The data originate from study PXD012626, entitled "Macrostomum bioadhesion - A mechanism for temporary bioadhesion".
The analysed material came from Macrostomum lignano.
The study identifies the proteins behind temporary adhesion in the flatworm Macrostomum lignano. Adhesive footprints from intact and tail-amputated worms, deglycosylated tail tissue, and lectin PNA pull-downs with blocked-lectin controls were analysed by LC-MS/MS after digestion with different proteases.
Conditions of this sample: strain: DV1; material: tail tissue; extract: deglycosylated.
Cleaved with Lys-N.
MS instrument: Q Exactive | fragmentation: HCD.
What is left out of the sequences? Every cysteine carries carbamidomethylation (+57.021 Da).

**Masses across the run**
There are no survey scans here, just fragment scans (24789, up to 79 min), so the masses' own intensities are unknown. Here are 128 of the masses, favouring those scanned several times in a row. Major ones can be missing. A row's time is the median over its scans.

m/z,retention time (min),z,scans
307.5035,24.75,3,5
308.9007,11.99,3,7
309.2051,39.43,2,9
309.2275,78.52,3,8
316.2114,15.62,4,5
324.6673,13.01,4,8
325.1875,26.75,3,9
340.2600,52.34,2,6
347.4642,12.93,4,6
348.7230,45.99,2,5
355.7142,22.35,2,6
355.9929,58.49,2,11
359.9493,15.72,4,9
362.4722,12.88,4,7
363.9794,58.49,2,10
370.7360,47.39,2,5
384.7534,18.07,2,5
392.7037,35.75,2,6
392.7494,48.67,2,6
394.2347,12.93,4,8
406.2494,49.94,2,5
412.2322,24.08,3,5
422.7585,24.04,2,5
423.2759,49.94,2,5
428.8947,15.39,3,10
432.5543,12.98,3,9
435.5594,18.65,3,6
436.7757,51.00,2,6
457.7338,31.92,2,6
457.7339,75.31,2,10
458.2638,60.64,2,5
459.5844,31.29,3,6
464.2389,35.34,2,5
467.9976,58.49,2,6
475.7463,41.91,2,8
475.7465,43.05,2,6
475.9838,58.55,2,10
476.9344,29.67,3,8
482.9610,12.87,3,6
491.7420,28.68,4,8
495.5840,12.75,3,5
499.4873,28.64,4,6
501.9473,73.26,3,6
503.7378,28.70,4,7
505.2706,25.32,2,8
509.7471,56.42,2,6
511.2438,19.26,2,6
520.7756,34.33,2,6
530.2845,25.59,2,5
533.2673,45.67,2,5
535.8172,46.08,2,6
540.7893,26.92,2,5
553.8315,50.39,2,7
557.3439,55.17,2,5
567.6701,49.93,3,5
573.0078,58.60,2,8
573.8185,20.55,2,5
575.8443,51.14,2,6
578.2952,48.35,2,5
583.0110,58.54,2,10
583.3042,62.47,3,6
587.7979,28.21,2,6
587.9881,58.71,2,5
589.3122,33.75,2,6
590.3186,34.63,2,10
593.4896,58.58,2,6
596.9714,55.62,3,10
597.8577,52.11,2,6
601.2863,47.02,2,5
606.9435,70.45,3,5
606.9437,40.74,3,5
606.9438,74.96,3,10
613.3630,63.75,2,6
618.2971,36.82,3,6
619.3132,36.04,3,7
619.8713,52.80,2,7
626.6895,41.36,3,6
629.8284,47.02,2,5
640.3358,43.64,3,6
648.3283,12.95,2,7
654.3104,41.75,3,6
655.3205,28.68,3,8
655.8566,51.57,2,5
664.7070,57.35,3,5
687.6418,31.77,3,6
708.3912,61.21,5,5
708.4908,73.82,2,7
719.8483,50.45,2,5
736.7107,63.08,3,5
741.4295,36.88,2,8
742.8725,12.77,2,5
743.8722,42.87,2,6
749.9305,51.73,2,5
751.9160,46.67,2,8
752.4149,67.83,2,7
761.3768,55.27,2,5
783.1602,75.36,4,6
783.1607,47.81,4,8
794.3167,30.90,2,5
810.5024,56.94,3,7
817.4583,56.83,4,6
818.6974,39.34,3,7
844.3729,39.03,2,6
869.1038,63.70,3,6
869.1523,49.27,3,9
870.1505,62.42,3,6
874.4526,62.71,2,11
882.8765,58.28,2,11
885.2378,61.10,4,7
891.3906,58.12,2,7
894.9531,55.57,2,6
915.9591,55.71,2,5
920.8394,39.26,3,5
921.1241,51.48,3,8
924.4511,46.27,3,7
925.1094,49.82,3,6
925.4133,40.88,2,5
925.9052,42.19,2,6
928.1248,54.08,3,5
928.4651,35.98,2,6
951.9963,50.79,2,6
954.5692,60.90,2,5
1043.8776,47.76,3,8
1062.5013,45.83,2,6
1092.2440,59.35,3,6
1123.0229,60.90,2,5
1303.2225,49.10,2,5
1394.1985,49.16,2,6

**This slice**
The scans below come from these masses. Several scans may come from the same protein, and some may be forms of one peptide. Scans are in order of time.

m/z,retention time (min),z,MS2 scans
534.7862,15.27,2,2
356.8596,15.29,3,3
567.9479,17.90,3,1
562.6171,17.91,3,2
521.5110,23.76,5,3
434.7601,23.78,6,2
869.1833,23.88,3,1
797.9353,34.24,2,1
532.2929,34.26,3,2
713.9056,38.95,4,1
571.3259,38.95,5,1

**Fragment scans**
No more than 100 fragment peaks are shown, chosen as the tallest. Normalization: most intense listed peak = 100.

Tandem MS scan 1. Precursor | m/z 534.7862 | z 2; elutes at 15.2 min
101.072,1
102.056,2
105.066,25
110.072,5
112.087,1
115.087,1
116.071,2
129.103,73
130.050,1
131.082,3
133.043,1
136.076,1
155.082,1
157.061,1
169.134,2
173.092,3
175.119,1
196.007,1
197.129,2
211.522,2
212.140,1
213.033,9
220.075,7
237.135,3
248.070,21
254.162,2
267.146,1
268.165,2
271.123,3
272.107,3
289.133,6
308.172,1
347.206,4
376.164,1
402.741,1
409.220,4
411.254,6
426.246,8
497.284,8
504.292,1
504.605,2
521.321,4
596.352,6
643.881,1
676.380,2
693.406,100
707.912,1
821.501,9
Peptide: SCKPVAPRPG
Confidence: confident, 99%
Competing matches: -
Ion assignments: y7 = 693.41, b2 = 248.07, y8 = 821.50, y5 = 497.28, y4 = 426.25, a2 = 220.08, y6 = 596.35, int CK = 289.13, y8++ = 411.25, y4-NH3 = 409.22, int PVAPR = 521.32, y7++ = 347.21, y2 = 173.09, int PV-CO = 169.13, y7-NH3 = 676.38, int PV = 197.13, int PVA = 268.17, int PR = 254.16, y8-NH3++ = 402.74, R-NH3 immonium = 112.09, b3 = 376.16, C(cam) immonium = 133.04, y2-H2O = 155.08

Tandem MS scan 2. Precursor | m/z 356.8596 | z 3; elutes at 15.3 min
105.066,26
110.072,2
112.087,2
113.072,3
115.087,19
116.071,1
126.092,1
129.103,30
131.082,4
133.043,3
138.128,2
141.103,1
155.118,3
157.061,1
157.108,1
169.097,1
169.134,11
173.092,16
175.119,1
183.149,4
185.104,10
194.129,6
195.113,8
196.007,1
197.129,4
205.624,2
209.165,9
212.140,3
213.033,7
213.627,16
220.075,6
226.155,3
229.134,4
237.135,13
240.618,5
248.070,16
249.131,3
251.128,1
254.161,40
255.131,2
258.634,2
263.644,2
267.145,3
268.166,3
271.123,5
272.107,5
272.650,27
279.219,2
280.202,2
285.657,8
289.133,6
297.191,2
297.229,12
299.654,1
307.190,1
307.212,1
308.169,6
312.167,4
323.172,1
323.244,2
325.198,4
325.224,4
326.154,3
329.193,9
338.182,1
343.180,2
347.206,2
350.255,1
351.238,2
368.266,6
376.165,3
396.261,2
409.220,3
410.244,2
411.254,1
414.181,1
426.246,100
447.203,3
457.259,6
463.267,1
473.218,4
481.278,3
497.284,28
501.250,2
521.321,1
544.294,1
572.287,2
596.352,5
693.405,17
The same neutral mass as scan 1, in a different charge state and at about the same time. Shared peaks include scan 1's b3, y2, y4, y5, y6, y7, y7++ and y8++.
Peptide: SCKPVAPRPG
Confidence: confident, 99%
Competing matches: -
Ion assignments: y4 = 426.25, y5 = 497.28, y7 = 693.41, y2 = 173.09, b2 = 248.07, y4++ = 213.63, y3 = 329.19, a2 = 220.08, y6 = 596.35, b4 = 473.22, y3-NH3 = 312.17, int KPV = 325.22, int APR = 325.20, y4-NH3 = 409.22, int PVA = 268.17, C(cam) immonium = 133.04, b3 = 376.17, b5 = 572.29, R-NH3 immonium = 112.09, int KPVA = 396.26, y7++ = 347.21, y8++ = 411.25, int PVAPR = 521.32, a5 = 544.29

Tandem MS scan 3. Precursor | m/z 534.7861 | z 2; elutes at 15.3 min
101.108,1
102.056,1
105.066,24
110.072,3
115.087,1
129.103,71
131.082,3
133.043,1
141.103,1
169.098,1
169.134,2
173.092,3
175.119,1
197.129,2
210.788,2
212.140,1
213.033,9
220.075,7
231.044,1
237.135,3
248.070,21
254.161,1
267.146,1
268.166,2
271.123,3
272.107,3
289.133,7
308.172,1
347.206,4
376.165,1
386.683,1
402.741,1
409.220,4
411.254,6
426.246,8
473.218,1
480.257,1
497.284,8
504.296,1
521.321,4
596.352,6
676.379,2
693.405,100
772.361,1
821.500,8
Same precursor as scan 1 and at about the same time. The peaks in common include that scan's y2, y4, y5, y6, y7, y7++, y8 and y8++.
Peptide: SCKPVAPRPG
Confidence: confident, 99%
Competing matches: -
Ion assignments: y7 = 693.41, b2 = 248.07, y8 = 821.50, y5 = 497.28, y4 = 426.25, int CK = 289.13, a2 = 220.08, y6 = 596.35, y8++ = 411.25, y7++ = 347.21, int PVAPR = 521.32, y4-NH3 = 409.22, y2 = 173.09, y7-NH3 = 676.38, int PV-CO = 169.13, int PV = 197.13, int PVA = 268.17, int PR = 254.16, int AP = 169.10, y8-NH3++ = 402.74, b3 = 376.17, C(cam) immonium = 133.04, int AP-CO = 141.10, K immonium = 101.11, b4 = 473.22, y5-NH3 = 480.26

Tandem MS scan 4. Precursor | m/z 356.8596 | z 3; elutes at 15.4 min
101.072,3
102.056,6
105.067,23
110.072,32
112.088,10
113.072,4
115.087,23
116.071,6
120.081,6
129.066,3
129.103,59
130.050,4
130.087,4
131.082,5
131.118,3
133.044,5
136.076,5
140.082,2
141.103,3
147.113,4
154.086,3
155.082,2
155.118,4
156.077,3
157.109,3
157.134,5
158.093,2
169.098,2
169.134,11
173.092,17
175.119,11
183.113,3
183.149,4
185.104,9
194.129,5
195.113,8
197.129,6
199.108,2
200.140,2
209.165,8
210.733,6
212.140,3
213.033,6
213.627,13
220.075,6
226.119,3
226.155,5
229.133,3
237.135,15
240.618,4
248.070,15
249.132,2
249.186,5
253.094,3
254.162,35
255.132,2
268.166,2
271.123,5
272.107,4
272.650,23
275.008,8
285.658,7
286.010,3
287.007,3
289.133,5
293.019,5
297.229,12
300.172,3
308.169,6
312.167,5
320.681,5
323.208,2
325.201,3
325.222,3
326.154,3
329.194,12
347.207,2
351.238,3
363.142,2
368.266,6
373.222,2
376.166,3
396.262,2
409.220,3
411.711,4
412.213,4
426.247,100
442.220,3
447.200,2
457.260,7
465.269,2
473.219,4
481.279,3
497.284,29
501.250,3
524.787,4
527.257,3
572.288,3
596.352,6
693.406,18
The same precursor as scan 2 and at about the same time. Recurring here: scan 2's y2, y3, y4, y4++, y5, y6, y7 and y7++.
Peptide: SCKPVAPRPG
Confidence: confident, 99%
Competing matches: -
Ion assignments: y4 = 426.25, y5 = 497.28, y7 = 693.41, y2 = 173.09, b2 = 248.07, y4++ = 213.63, y3 = 329.19, R-NH3 immonium = 112.09, y6 = 596.35, a2 = 220.08, y3-NH3 = 312.17, C(cam) immonium = 133.04, b4 = 473.22, y4-NH3 = 409.22, int KPV = 325.22, int APR = 325.20, b3 = 376.17, b5 = 572.29, int PVA = 268.17, y2-H2O = 155.08, int KPVA = 396.26, y7++ = 347.21

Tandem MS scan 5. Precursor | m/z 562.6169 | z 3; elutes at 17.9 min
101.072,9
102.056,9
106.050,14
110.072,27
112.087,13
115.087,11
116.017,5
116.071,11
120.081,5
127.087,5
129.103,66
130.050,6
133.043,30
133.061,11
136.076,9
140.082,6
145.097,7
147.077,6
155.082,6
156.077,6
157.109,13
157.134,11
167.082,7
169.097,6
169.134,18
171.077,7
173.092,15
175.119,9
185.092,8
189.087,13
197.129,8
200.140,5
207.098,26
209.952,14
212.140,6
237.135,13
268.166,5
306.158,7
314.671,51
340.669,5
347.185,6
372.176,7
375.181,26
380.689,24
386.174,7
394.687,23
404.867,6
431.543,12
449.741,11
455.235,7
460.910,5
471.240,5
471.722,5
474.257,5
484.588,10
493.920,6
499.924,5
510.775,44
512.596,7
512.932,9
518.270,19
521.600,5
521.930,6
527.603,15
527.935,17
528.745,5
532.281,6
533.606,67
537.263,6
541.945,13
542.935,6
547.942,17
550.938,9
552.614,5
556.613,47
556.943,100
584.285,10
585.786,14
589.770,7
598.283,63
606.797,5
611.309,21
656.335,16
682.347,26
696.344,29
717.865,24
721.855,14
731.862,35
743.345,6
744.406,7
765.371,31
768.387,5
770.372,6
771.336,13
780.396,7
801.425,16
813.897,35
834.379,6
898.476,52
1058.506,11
Peptide: RSMPRCPGGGRPVATS
Confidence: confident, 99%
Competing matches: -
Ion assignments: parent-NH3+++ = 556.94, b11-NH3++ = 598.28, y10 = 898.48, b5++ = 314.67, parent-H2O+++ = 556.61, b14-NH3++ = 731.86, y15++ = 765.37, C(cam) immonium = 133.04, b13-NH3++ = 696.34, b3 = 375.18, y2 = 207.10, b6++ = 394.69, b5-NH3 = 611.31, int PV-CO = 169.13, y13++ = 656.34, y9 = 801.43, int AT = 173.09, y1 = 106.05, y14++ = 721.86, y2-H2O = 189.09, R-NH3 immonium = 112.09, b6-NH3 = 771.34, y11 = 1058.51, y10++ = 449.74, int PV = 197.13, b6-NH3++ = 386.17, int AT-CO = 145.10, y8 = 744.41, b5-NH3++ = 306.16, a3 = 347.19, int PG = 155.08, b11++ = 606.80, y5 = 474.26, int PVA = 268.17, b8++ = 471.72, b10++ = 528.75, int PG-CO = 127.09

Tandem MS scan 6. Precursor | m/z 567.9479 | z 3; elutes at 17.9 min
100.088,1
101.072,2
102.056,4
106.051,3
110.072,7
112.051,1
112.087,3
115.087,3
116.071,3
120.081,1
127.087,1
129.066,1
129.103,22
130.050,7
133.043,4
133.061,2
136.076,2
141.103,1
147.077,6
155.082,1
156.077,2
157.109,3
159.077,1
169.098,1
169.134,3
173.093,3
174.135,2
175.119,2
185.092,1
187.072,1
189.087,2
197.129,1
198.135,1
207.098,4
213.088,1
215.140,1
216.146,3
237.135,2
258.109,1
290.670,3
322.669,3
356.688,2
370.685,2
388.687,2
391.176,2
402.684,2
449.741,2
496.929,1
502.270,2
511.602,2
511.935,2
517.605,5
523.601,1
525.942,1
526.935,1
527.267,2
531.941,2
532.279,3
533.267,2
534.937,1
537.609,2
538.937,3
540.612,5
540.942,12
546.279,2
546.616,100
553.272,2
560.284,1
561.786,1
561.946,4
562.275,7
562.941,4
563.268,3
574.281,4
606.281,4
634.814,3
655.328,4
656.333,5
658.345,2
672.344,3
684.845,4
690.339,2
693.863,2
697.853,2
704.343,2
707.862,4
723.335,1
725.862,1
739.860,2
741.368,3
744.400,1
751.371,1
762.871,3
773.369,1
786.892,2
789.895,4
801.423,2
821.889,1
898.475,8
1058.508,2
Compared with scan 5, the neutral mass is about 15.99 Da heavier. The peaks in common include that scan's y1, y2, y8, y9, y10, y10++, y11 and y13++. Shifted by that mass, divided by the ion's charge: scan 5's b3 to 391.18, b5++ to 322.67, b6++ to 402.68, y15++ to 773.37.
Peptide: RSM(ox)PRCPGGGRPVATS
Confidence: confident, 99%
Competing matches: -
Ion assignments: parent-CH4SO+++ = 546.62, y10 = 898.48, parent-NH3+++ = 562.28, y13++ = 656.33, y2 = 207.10, b11-NH3++ = 606.28, b15-H2O++ = 789.90, C(cam) immonium = 133.04, parent-H2O+++ = 561.95, y15-CH4SO++ = 741.37, a2 = 216.15, y1 = 106.05, R-NH3 immonium = 112.09, b5++ = 322.67, b3 = 391.18, b14-NH3++ = 739.86, y9 = 801.42, b6++ = 402.68, b13-NH3++ = 704.34, y2-H2O = 189.09, y10++ = 449.74, y11 = 1058.51, y8 = 744.40, y15++ = 773.37

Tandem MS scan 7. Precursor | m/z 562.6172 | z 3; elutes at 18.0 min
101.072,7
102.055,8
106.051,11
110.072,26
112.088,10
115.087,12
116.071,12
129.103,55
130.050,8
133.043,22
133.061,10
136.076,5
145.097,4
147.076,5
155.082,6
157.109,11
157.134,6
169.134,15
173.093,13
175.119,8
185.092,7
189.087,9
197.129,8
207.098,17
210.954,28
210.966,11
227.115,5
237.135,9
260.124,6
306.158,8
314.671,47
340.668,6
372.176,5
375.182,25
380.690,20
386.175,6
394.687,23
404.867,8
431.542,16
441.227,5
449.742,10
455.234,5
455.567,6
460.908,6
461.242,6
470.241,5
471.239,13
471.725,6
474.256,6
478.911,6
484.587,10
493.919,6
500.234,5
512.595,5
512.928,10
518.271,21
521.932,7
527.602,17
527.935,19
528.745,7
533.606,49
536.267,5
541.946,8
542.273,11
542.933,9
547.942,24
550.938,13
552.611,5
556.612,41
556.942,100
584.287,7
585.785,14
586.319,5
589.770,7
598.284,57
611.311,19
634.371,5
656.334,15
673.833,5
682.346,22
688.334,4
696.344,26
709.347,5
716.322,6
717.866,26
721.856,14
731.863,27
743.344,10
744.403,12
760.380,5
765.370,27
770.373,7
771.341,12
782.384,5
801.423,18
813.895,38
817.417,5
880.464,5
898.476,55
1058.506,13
The same precursor as scan 5 and at about the same time. Recurring here: that scan's y8, y9, y10, y10++, y11, y13++, y14++ and y15++.
Peptide: RSMPRCPGGGRPVATS
Confidence: confident, 99%
Competing matches: -
Ion assignments: parent-NH3+++ = 556.94, b11-NH3++ = 598.28, y10 = 898.48, b5++ = 314.67, parent-H2O+++ = 556.61, y15++ = 765.37, b14-NH3++ = 731.86, b13-NH3++ = 696.34, b3 = 375.18, b6++ = 394.69, C(cam) immonium = 133.04, b5-NH3 = 611.31, y9 = 801.42, y2 = 207.10, y13++ = 656.33, int PV-CO = 169.13, y14++ = 721.86, y11 = 1058.51, int AT = 173.09, b6-NH3 = 771.34, y8 = 744.40, y1 = 106.05, R-NH3 immonium = 112.09, y10++ = 449.74, y2-H2O = 189.09, b5-NH3++ = 306.16, int PV = 197.13, b10++ = 528.75, y3-H2O = 260.12, y5 = 474.26, b6-NH3++ = 386.18, b8++ = 471.73, int PG = 155.08, y10-NH3++ = 441.23, b15-NH3++ = 782.38, y10-H2O = 880.46, b9++ = 500.23, b2-NH3 = 227.12, int AT-CO = 145.10

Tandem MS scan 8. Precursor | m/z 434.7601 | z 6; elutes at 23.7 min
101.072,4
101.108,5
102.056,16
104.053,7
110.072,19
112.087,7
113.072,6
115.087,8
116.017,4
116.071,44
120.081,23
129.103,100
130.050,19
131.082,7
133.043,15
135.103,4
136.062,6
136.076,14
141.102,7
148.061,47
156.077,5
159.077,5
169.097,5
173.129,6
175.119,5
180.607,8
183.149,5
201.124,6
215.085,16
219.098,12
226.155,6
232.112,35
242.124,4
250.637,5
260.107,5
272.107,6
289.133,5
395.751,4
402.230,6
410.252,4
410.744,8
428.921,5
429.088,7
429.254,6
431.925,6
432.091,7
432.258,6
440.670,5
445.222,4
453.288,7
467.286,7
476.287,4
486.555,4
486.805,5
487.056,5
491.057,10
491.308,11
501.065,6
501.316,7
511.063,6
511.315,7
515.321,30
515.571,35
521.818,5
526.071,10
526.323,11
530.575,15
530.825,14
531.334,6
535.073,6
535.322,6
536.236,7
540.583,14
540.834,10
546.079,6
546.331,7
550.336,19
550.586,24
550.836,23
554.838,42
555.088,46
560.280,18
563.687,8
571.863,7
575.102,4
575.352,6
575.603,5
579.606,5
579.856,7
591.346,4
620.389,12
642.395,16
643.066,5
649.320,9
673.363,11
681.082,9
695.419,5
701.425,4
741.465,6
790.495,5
Peptide: KCVGTGGVRPPVRPPVRPPVRPKP
Confidence: fairly confident, 90%
Competing matches: -
Ion assignments: y1 = 116.07, C(cam) immonium = 133.04, y11++ = 620.39, y15+++ = 563.69, parent-NH3^6 iso1 = 432.09, R-NH3 immonium = 112.09, y10++ = 571.86, parent-NH3^6 iso2 = 432.26, b2-NH3 = 272.11, y14+++ = 531.33, y2-H2O = 226.16, parent-NH3^6 = 431.93, b2 = 289.13, y7 = 790.50, a1 = 101.11, b4 = 445.22, y7++ = 395.75

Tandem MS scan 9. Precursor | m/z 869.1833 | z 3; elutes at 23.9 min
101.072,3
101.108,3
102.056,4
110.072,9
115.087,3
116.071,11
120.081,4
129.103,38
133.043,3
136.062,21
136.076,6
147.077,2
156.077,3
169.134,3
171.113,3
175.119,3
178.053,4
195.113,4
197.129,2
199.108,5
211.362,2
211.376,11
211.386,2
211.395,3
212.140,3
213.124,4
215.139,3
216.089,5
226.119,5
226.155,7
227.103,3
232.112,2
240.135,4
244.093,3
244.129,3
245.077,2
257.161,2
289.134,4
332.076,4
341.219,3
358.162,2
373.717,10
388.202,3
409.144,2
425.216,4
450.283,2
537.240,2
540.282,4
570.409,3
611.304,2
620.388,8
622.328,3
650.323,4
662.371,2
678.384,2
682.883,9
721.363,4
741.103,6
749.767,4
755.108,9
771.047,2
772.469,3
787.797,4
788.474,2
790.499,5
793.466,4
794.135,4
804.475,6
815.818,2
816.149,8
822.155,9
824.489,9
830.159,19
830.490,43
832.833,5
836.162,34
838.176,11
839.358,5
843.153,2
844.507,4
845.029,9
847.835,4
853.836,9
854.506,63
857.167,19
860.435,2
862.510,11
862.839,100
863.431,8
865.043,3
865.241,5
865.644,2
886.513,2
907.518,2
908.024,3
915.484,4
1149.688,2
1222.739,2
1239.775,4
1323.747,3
Peptide: KCVGTGGVRPPVRPPVRPPVRPKP via the M+2 peak
Confidence: fairly confident, 90%
Competing matches: -
Ion assignments: parent-NH3+++ = 862.84, y1 = 116.07, parent-H2O+++ = 862.51, b13++ = 682.88, y15++ = 845.03, y11++ = 620.39, y2-H2O = 226.16, y7 = 790.50, b9 = 915.48, b2 = 289.13, y11 = 1239.78, b17++ iso1 = 908.02, a1 = 101.11, b3 = 388.20, y3 = 341.22, y3++ = 171.11, C(cam) immonium = 133.04, y22+++ = 772.47, int VRPP = 450.28, b17++ = 907.52, y11-NH3 = 1222.74, y22-NH3++ = 1149.69

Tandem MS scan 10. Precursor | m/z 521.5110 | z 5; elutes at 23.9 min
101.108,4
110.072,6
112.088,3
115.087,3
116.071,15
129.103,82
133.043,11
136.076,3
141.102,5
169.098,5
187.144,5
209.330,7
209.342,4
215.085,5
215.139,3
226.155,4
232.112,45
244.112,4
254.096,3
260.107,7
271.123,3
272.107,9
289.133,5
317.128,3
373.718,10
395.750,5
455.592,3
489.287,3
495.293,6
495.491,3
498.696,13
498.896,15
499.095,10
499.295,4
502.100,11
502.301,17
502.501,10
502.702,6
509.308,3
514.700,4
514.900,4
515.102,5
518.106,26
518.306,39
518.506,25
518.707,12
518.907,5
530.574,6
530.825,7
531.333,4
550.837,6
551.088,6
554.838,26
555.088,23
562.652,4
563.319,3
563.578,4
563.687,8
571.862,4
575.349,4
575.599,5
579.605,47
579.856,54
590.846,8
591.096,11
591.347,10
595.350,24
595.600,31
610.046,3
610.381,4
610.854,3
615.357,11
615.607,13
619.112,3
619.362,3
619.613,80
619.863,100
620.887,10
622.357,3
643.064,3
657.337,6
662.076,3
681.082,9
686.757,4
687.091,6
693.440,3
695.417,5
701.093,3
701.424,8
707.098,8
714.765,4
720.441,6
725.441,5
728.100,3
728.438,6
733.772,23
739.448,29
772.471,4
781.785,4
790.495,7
The same neutral mass as scan 8, in a different charge state and at about the same time. Shared peaks include that scan's b2, y1, y7, y7++, y10++, y14+++ and y15+++.
Peptide: KCVGTGGVRPPVRPPVRPPVRPKP
Confidence: fairly confident, 90%
Competing matches: -
Ion assignments: parent-NH3^5 iso1 = 518.31, y21+++ = 739.45, parent-NH3^5 = 518.11, parent-NH3^5 iso2 = 518.51, y1 = 116.07, parent-NH3^5 iso3 = 518.71, C(cam) immonium = 133.04, b2-NH3 = 272.11, y15+++ = 563.69, y7 = 790.50, y19+++ iso1 = 687.09, y20+++ = 720.44, b2 = 289.13, y7++ = 395.75, y10++ = 571.86, y2-H2O = 226.16, a1 = 101.11, y14+++ = 531.33, y19+++ = 686.76, y22+++ = 772.47, b13+++ = 455.59, y6 = 693.44, b2-H2O = 271.12, R-NH3 immonium = 112.09

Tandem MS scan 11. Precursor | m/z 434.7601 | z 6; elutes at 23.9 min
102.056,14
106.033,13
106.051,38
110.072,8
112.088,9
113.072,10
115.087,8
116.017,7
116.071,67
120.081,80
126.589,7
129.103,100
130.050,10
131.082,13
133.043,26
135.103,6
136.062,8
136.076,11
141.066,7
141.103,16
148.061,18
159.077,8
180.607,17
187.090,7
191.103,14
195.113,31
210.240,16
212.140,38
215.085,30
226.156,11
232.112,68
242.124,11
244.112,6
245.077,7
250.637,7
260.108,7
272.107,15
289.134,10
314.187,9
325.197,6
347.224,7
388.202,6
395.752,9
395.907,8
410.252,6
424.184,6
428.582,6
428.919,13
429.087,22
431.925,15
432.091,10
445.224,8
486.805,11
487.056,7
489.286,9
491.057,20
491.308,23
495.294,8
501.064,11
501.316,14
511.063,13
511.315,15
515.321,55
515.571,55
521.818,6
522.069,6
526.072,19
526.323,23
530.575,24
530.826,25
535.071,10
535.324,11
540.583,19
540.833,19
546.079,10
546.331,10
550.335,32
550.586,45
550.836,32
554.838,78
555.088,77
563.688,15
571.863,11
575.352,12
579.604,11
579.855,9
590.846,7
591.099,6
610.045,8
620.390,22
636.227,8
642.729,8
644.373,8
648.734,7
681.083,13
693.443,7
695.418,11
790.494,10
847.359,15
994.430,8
Same precursor as scan 8 and at about the same time. The peaks in common include scan 8's b2, b4, y1, y7, y7++, y10++, y11++ and y15+++.
Peptide: KCVGTGGVRPPVRPPVRPPVRPKP
Confidence: fairly confident, 90%
Competing matches: -
Ion assignments: y1 = 116.07, C(cam) immonium = 133.04, y11++ = 620.39, b2-NH3 = 272.11, y15+++ = 563.69, parent-NH3^6 = 431.93, y2-H2O = 226.16, y10++ = 571.86, b2 = 289.13, parent-NH3^6 iso1 = 432.09, y7 = 790.49, y7++ = 395.75, R-NH3 immonium = 112.09, b4 = 445.22, y6++ = 347.22, y6 = 693.44, b3 = 388.20

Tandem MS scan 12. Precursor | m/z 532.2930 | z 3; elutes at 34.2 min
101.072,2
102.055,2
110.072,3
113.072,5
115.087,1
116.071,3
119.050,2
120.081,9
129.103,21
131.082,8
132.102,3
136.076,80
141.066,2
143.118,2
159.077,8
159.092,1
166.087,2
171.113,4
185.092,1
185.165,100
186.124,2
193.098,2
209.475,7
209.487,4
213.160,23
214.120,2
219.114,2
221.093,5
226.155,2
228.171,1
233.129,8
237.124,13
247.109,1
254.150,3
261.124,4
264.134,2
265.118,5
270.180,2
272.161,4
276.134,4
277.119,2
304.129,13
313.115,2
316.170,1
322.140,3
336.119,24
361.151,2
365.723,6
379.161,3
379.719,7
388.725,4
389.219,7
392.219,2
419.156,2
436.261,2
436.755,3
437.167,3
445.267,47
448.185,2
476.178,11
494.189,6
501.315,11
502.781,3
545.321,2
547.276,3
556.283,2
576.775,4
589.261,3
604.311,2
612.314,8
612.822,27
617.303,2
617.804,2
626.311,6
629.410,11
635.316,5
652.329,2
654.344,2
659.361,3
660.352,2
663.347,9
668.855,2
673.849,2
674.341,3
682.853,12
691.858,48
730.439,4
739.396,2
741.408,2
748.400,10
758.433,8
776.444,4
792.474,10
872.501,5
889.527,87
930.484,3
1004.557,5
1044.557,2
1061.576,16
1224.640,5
Peptide: VLGTYGDPYKRNVL
Confidence: confident, 99%
Competing matches: -
Ion assignments: a2 = 185.17, y7 = 889.53, Y immonium = 136.08, y12++ = 691.86, y7++ = 445.27, y10++ = 612.82, int YGD = 336.12, b2 = 213.16, y9 = 1061.58, int GTY-H2O = 304.13, int TY-CO = 237.12, b12++ = 682.85, y5 = 629.41, y4 = 501.32, y6 = 792.47, y13++ = 748.40, y11++ = 663.35, int GT-CO = 131.08, int GT = 159.08, int PYKRNV = 758.43, int PY-CO = 233.13, int PYK = 389.22, y8 = 1004.56, int YG = 221.09, y7-NH3 = 872.50, y10 = 1224.64, int TY = 265.12, int LG = 171.11, int LGT = 272.16, int PY = 261.12, y8++ = 502.78, int TYGD = 437.17, y1 = 132.10, int LGT-H2O = 254.15, int GTY = 322.14, int GTYG = 379.16, int PYKRN = 659.36, y7-NH3++ = 436.76, b12-NH3++ = 674.34, int NV = 214.12, int PYKR = 545.32, y11-H2O++ = 654.34, b3 = 270.18, int NV-CO = 186.12, y10-NH3++ = 604.31, int LG-CO = 143.12, y9-NH3 = 1044.56, int GT-H2O = 141.07, y13-H2O++ = 739.40, int YG-CO = 193.10, b12-H2O++ = 673.85, int TY-H2O = 247.11

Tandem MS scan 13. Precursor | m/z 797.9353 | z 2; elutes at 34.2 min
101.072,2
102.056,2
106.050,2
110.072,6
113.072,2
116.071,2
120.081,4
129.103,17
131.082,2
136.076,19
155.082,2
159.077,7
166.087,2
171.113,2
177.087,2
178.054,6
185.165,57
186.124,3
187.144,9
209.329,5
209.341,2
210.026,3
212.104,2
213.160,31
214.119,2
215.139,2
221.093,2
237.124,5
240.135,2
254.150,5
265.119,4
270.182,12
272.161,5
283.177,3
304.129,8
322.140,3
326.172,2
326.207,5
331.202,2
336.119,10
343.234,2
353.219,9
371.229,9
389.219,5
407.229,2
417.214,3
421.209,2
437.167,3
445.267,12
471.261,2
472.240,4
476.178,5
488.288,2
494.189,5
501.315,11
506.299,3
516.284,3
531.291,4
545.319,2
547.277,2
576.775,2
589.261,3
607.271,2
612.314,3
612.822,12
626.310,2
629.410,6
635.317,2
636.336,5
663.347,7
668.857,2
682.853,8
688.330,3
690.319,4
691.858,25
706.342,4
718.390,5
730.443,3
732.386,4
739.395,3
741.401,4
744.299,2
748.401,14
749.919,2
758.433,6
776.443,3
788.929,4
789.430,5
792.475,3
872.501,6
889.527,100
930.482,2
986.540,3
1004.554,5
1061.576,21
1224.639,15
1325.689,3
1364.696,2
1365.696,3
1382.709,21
Same neutral mass as scan 12, at another charge and at about the same time. Shared peaks include scan 12's y7++, y8, y9, y10, y10++, y11++, y12++ and y13++.
Peptide: VLGTYGDPYKRNVL
Confidence: confident, 99%
Competing matches: -
Ion assignments: y7 = 889.53, a2 = 185.17, b2 = 213.16, y12++ = 691.86, y12 = 1382.71, y9 = 1061.58, Y immonium = 136.08, y10 = 1224.64, y13++ = 748.40, b3 = 270.18, y10++ = 612.82, y7++ = 445.27, y4 = 501.32, int YGD = 336.12, b4-H2O = 353.22, b4 = 371.23, b12++ = 682.85, int GTY-H2O = 304.13, y11++ = 663.35, int GT = 159.08, y5 = 629.41, y7-NH3 = 872.50, int PYKRNV = 758.43, int LGT = 272.16, y8 = 1004.55, int TY-CO = 237.12, int LGT-H2O = 254.15, int PYK = 389.22, parent-H2O++ iso1 = 789.43, y9++ = 531.29, b7 = 706.34, parent-H2O++ = 788.93, b13++ = 732.39, int TY = 265.12, y11 = 1325.69, y13-H2O++ = 739.40, y6 = 792.48, int GTY = 322.14, b7-H2O = 688.33, int TYGD = 437.17, b12 iso1 = 1365.70, y8-H2O = 986.54, int NV-CO = 186.12, b5-H2O = 516.28, a4 = 343.23, b12 = 1364.70, int PYKR = 545.32, int GT-CO = 131.08, int LG = 171.11, int YG = 221.09, int NV = 214.12

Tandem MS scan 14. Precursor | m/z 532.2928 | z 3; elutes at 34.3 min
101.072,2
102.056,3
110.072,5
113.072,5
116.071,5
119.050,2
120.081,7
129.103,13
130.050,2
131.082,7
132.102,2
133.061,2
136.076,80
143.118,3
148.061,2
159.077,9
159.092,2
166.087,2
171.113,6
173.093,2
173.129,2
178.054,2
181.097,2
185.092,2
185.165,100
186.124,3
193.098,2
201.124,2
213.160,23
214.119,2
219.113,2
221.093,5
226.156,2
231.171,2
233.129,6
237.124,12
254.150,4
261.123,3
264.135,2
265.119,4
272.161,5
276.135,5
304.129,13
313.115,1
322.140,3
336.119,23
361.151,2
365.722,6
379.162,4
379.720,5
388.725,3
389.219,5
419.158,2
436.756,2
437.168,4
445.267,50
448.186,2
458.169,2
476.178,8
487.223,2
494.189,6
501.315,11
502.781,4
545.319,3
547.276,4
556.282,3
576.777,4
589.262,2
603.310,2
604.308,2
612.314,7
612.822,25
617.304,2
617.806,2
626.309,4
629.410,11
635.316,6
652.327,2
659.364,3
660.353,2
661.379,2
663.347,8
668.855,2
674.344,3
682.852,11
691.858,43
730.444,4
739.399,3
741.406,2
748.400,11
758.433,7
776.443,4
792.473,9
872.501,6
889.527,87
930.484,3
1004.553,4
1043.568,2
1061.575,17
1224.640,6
Same neutral mass as scan 13, at another charge and at about the same time. Recurring here: scan 13's y7++, y8, y9, y10, y10++, y11++, y12++ and y13++.
Peptide: VLGTYGDPYKRNVL
Confidence: confident, 99%
Competing matches: -
Ion assignments: a2 = 185.17, y7 = 889.53, Y immonium = 136.08, y7++ = 445.27, y12++ = 691.86, y10++ = 612.82, int YGD = 336.12, b2 = 213.16, y9 = 1061.58, int GTY-H2O = 304.13, int TY-CO = 237.12, y4 = 501.32, y13++ = 748.40, b12++ = 682.85, y5 = 629.41, int GT = 159.08, y6 = 792.47, y11++ = 663.35, int GT-CO = 131.08, int PYKRNV = 758.43, y7-NH3 = 872.50, y10 = 1224.64, int PY-CO = 233.13, int LG = 171.11, int LGT = 272.16, int PYK = 389.22, int YG = 221.09, int TY = 265.12, int TYGD = 437.17, y8 = 1004.55, int LGT-H2O = 254.15, y8++ = 502.78, int GTYG = 379.16, int PY = 261.12, int GTY = 322.14, y13-H2O++ = 739.40, int PYKR = 545.32, int NV-CO = 186.12, int LG-CO = 143.12, b12-NH3++ = 674.34, int PYKRN = 659.36, y1 = 132.10, int NV = 214.12, y7-NH3++ = 436.76, y10-NH3++ = 604.31, int YG-CO = 193.10, y9-H2O = 1043.57, y2 = 231.17

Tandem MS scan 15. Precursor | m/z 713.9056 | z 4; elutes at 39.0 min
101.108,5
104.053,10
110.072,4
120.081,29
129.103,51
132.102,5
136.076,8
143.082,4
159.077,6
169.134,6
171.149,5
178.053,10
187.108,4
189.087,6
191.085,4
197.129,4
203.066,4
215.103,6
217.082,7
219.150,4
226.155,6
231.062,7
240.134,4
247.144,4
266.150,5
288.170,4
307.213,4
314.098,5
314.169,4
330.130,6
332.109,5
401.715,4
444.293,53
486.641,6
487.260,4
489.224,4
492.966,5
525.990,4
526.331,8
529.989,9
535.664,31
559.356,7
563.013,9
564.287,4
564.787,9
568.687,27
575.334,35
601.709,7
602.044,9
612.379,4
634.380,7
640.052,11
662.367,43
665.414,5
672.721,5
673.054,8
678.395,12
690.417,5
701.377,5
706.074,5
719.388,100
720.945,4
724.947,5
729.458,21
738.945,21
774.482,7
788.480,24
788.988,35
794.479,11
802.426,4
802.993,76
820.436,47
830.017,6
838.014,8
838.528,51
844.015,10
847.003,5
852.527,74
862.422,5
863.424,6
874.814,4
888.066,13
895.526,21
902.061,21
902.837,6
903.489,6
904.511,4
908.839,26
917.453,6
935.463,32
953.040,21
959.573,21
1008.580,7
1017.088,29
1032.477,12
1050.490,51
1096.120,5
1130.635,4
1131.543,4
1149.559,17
Peptide: KPVAPRPGKRGSLIFVVDDTGSMGRVI
Confidence: confident, 99%
Competing matches: -
Ion assignments: y7 = 719.39, b15++ = 802.99, b16++ = 852.53, y4 = 444.29, y10 = 1050.49, y8 = 820.44, y6 = 662.37, y5 = 575.33, y9 = 935.46, b15+++ = 535.66, F immonium = 120.08, b19++ = 1017.09, b16+++ = 568.69, y26+++ = 908.84, b17++ = 902.06, b18++ = 959.57, b14++ = 729.46, y11 = 1149.56, b19+++ = 678.40, y10-H2O = 1032.48, b18+++ = 640.05, b15-NH3++ = 794.48, b16-NH3++ = 844.02, M immonium = 104.05, b17+++ iso1 = 602.04, int DT = 217.08, b19-NH3++ = 1008.58, int DD = 231.06, b17+++ = 601.71, int PV-CO = 169.13, y9-H2O = 917.45, int TG = 159.08, b2 = 226.16, int VDD = 330.13, int DT-CO = 189.09, b14+++ = 486.64, int VD = 215.10, y1 = 132.10, a1 = 101.11, int DDT = 332.11, int DDT-H2O = 314.10, y7-H2O = 701.38, b21++ = 1096.12, int VVD = 314.17, y8-H2O++ = 401.72, int FV = 247.14, b22-H2O++ = 1130.64, b25+++ = 874.81, y5++ = 288.17, b14-NH3++ = 720.95, int PV = 197.13, int VD-CO = 187.11, y8-H2O = 802.43, int DD-CO = 203.07, y11-H2O = 1131.54, int FV-CO = 219.15, b3-H2O = 307.21

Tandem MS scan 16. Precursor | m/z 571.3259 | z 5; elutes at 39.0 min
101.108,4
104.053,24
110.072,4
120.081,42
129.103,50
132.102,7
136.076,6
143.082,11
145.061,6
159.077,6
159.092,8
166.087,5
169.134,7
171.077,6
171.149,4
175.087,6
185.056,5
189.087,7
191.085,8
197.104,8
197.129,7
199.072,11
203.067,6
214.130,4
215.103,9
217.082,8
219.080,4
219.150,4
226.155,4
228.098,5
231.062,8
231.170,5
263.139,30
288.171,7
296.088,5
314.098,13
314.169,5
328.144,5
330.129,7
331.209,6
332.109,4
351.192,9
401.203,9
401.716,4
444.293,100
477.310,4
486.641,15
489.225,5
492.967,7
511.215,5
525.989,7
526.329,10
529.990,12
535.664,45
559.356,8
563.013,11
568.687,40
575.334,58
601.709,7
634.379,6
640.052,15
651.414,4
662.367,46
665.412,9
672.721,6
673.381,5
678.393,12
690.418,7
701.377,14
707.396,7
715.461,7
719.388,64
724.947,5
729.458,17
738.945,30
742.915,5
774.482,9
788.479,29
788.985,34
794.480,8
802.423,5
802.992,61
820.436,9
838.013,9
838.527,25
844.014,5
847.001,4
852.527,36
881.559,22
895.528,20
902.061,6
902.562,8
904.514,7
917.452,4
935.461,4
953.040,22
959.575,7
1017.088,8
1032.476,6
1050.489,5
The same neutral mass as scan 15, at another charge and at about the same time. The peaks in common include that scan's y4, y5, y5++, y6, y7, y8, y9 and y10.
Peptide: KPVAPRPGKRGSLIFVVDDTGSMGRVI
Confidence: confident, 99%
Competing matches: -
Ion assignments: y4 = 444.29, y7 = 719.39, b15++ = 802.99, y5 = 575.33, y6 = 662.37, b15+++ = 535.66, F immonium = 120.08, b16+++ = 568.69, b16++ = 852.53, M immonium = 104.05, b14++ = 729.46, b18+++ = 640.05, b14+++ = 486.64, y7-H2O = 701.38, int DDT-H2O = 314.10, b19+++ = 678.39, int DT-H2O = 199.07, y7-H2O++ = 351.19, int VD = 215.10, y8 = 820.44, b15-NH3++ = 794.48, int SM-CO = 191.09, int DD = 231.06, b17++ iso1 = 902.56, int DT = 217.08, b19++ = 1017.09, int DT-CO = 189.09, int VDD = 330.13, b17+++ = 601.71, y5++ = 288.17, y1 = 132.10, int PV-CO = 169.13, int PV = 197.13, b18++ = 959.58, y10-H2O = 1032.48, b17++ = 902.06, int TG = 159.08, int GS = 145.06, int DD-CO = 203.07, int VVD = 314.17, y8-H2O = 802.42, b16-NH3++ = 844.01, y2 = 231.17, y10 = 1050.49, y9-H2O = 917.45, a1 = 101.11, b2 = 226.16, int DDT = 332.11, int RG = 214.13, y9 = 935.46, y8-H2O++ = 401.72, int SM = 219.08

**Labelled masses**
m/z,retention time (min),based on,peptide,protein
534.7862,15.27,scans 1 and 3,SCKPVAPRPG,VWFA domain-containing protein (A0A267GD50)
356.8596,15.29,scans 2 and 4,SCKPVAPRPG,VWFA domain-containing protein (A0A267GD50)
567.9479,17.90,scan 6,RSM(ox)PRCPGGGRPVATS,VWFA domain-containing protein (A0A267GD50)
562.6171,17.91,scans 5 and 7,RSMPRCPGGGRPVATS,VWFA domain-containing protein (A0A267GD50)
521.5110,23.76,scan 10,KCVGTGGVRPPVRPPVRPPVRPKP,a variant or close relative of VWFA domain-containing protein (A0A267GD50)
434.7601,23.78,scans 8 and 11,KCVGTGGVRPPVRPPVRPPVRPKP,a variant or close relative of VWFA domain-containing protein (A0A267GD50)
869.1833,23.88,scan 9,KCVGTGGVRPPVRPPVRPPVRPKP via the M+2 peak,a variant or close relative of VWFA domain-containing protein (A0A267GD50)
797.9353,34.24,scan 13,VLGTYGDPYKRNVL,a variant or close relative of VWFA domain-containing protein (A0A267GD50)
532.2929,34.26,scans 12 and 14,VLGTYGDPYKRNVL,a variant or close relative of VWFA domain-containing protein (A0A267GD50)
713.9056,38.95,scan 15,KPVAPRPGKRGSLIFVVDDTGSMGRVI,VWFA domain-containing protein (A0A267GD50)
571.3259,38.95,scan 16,KPVAPRPGKRGSLIFVVDDTGSMGRVI,VWFA domain-containing protein (A0A267GD50)

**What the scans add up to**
- Scans 1, 2, 3, 4, 5, 6, 7, 8, 9, 10, 11, 12, 13, 14, 15 and 16: 5 peptides of VWFA domain-containing protein (BOX15_Mlig028212g1, A0A267GD50) or of its close relatives.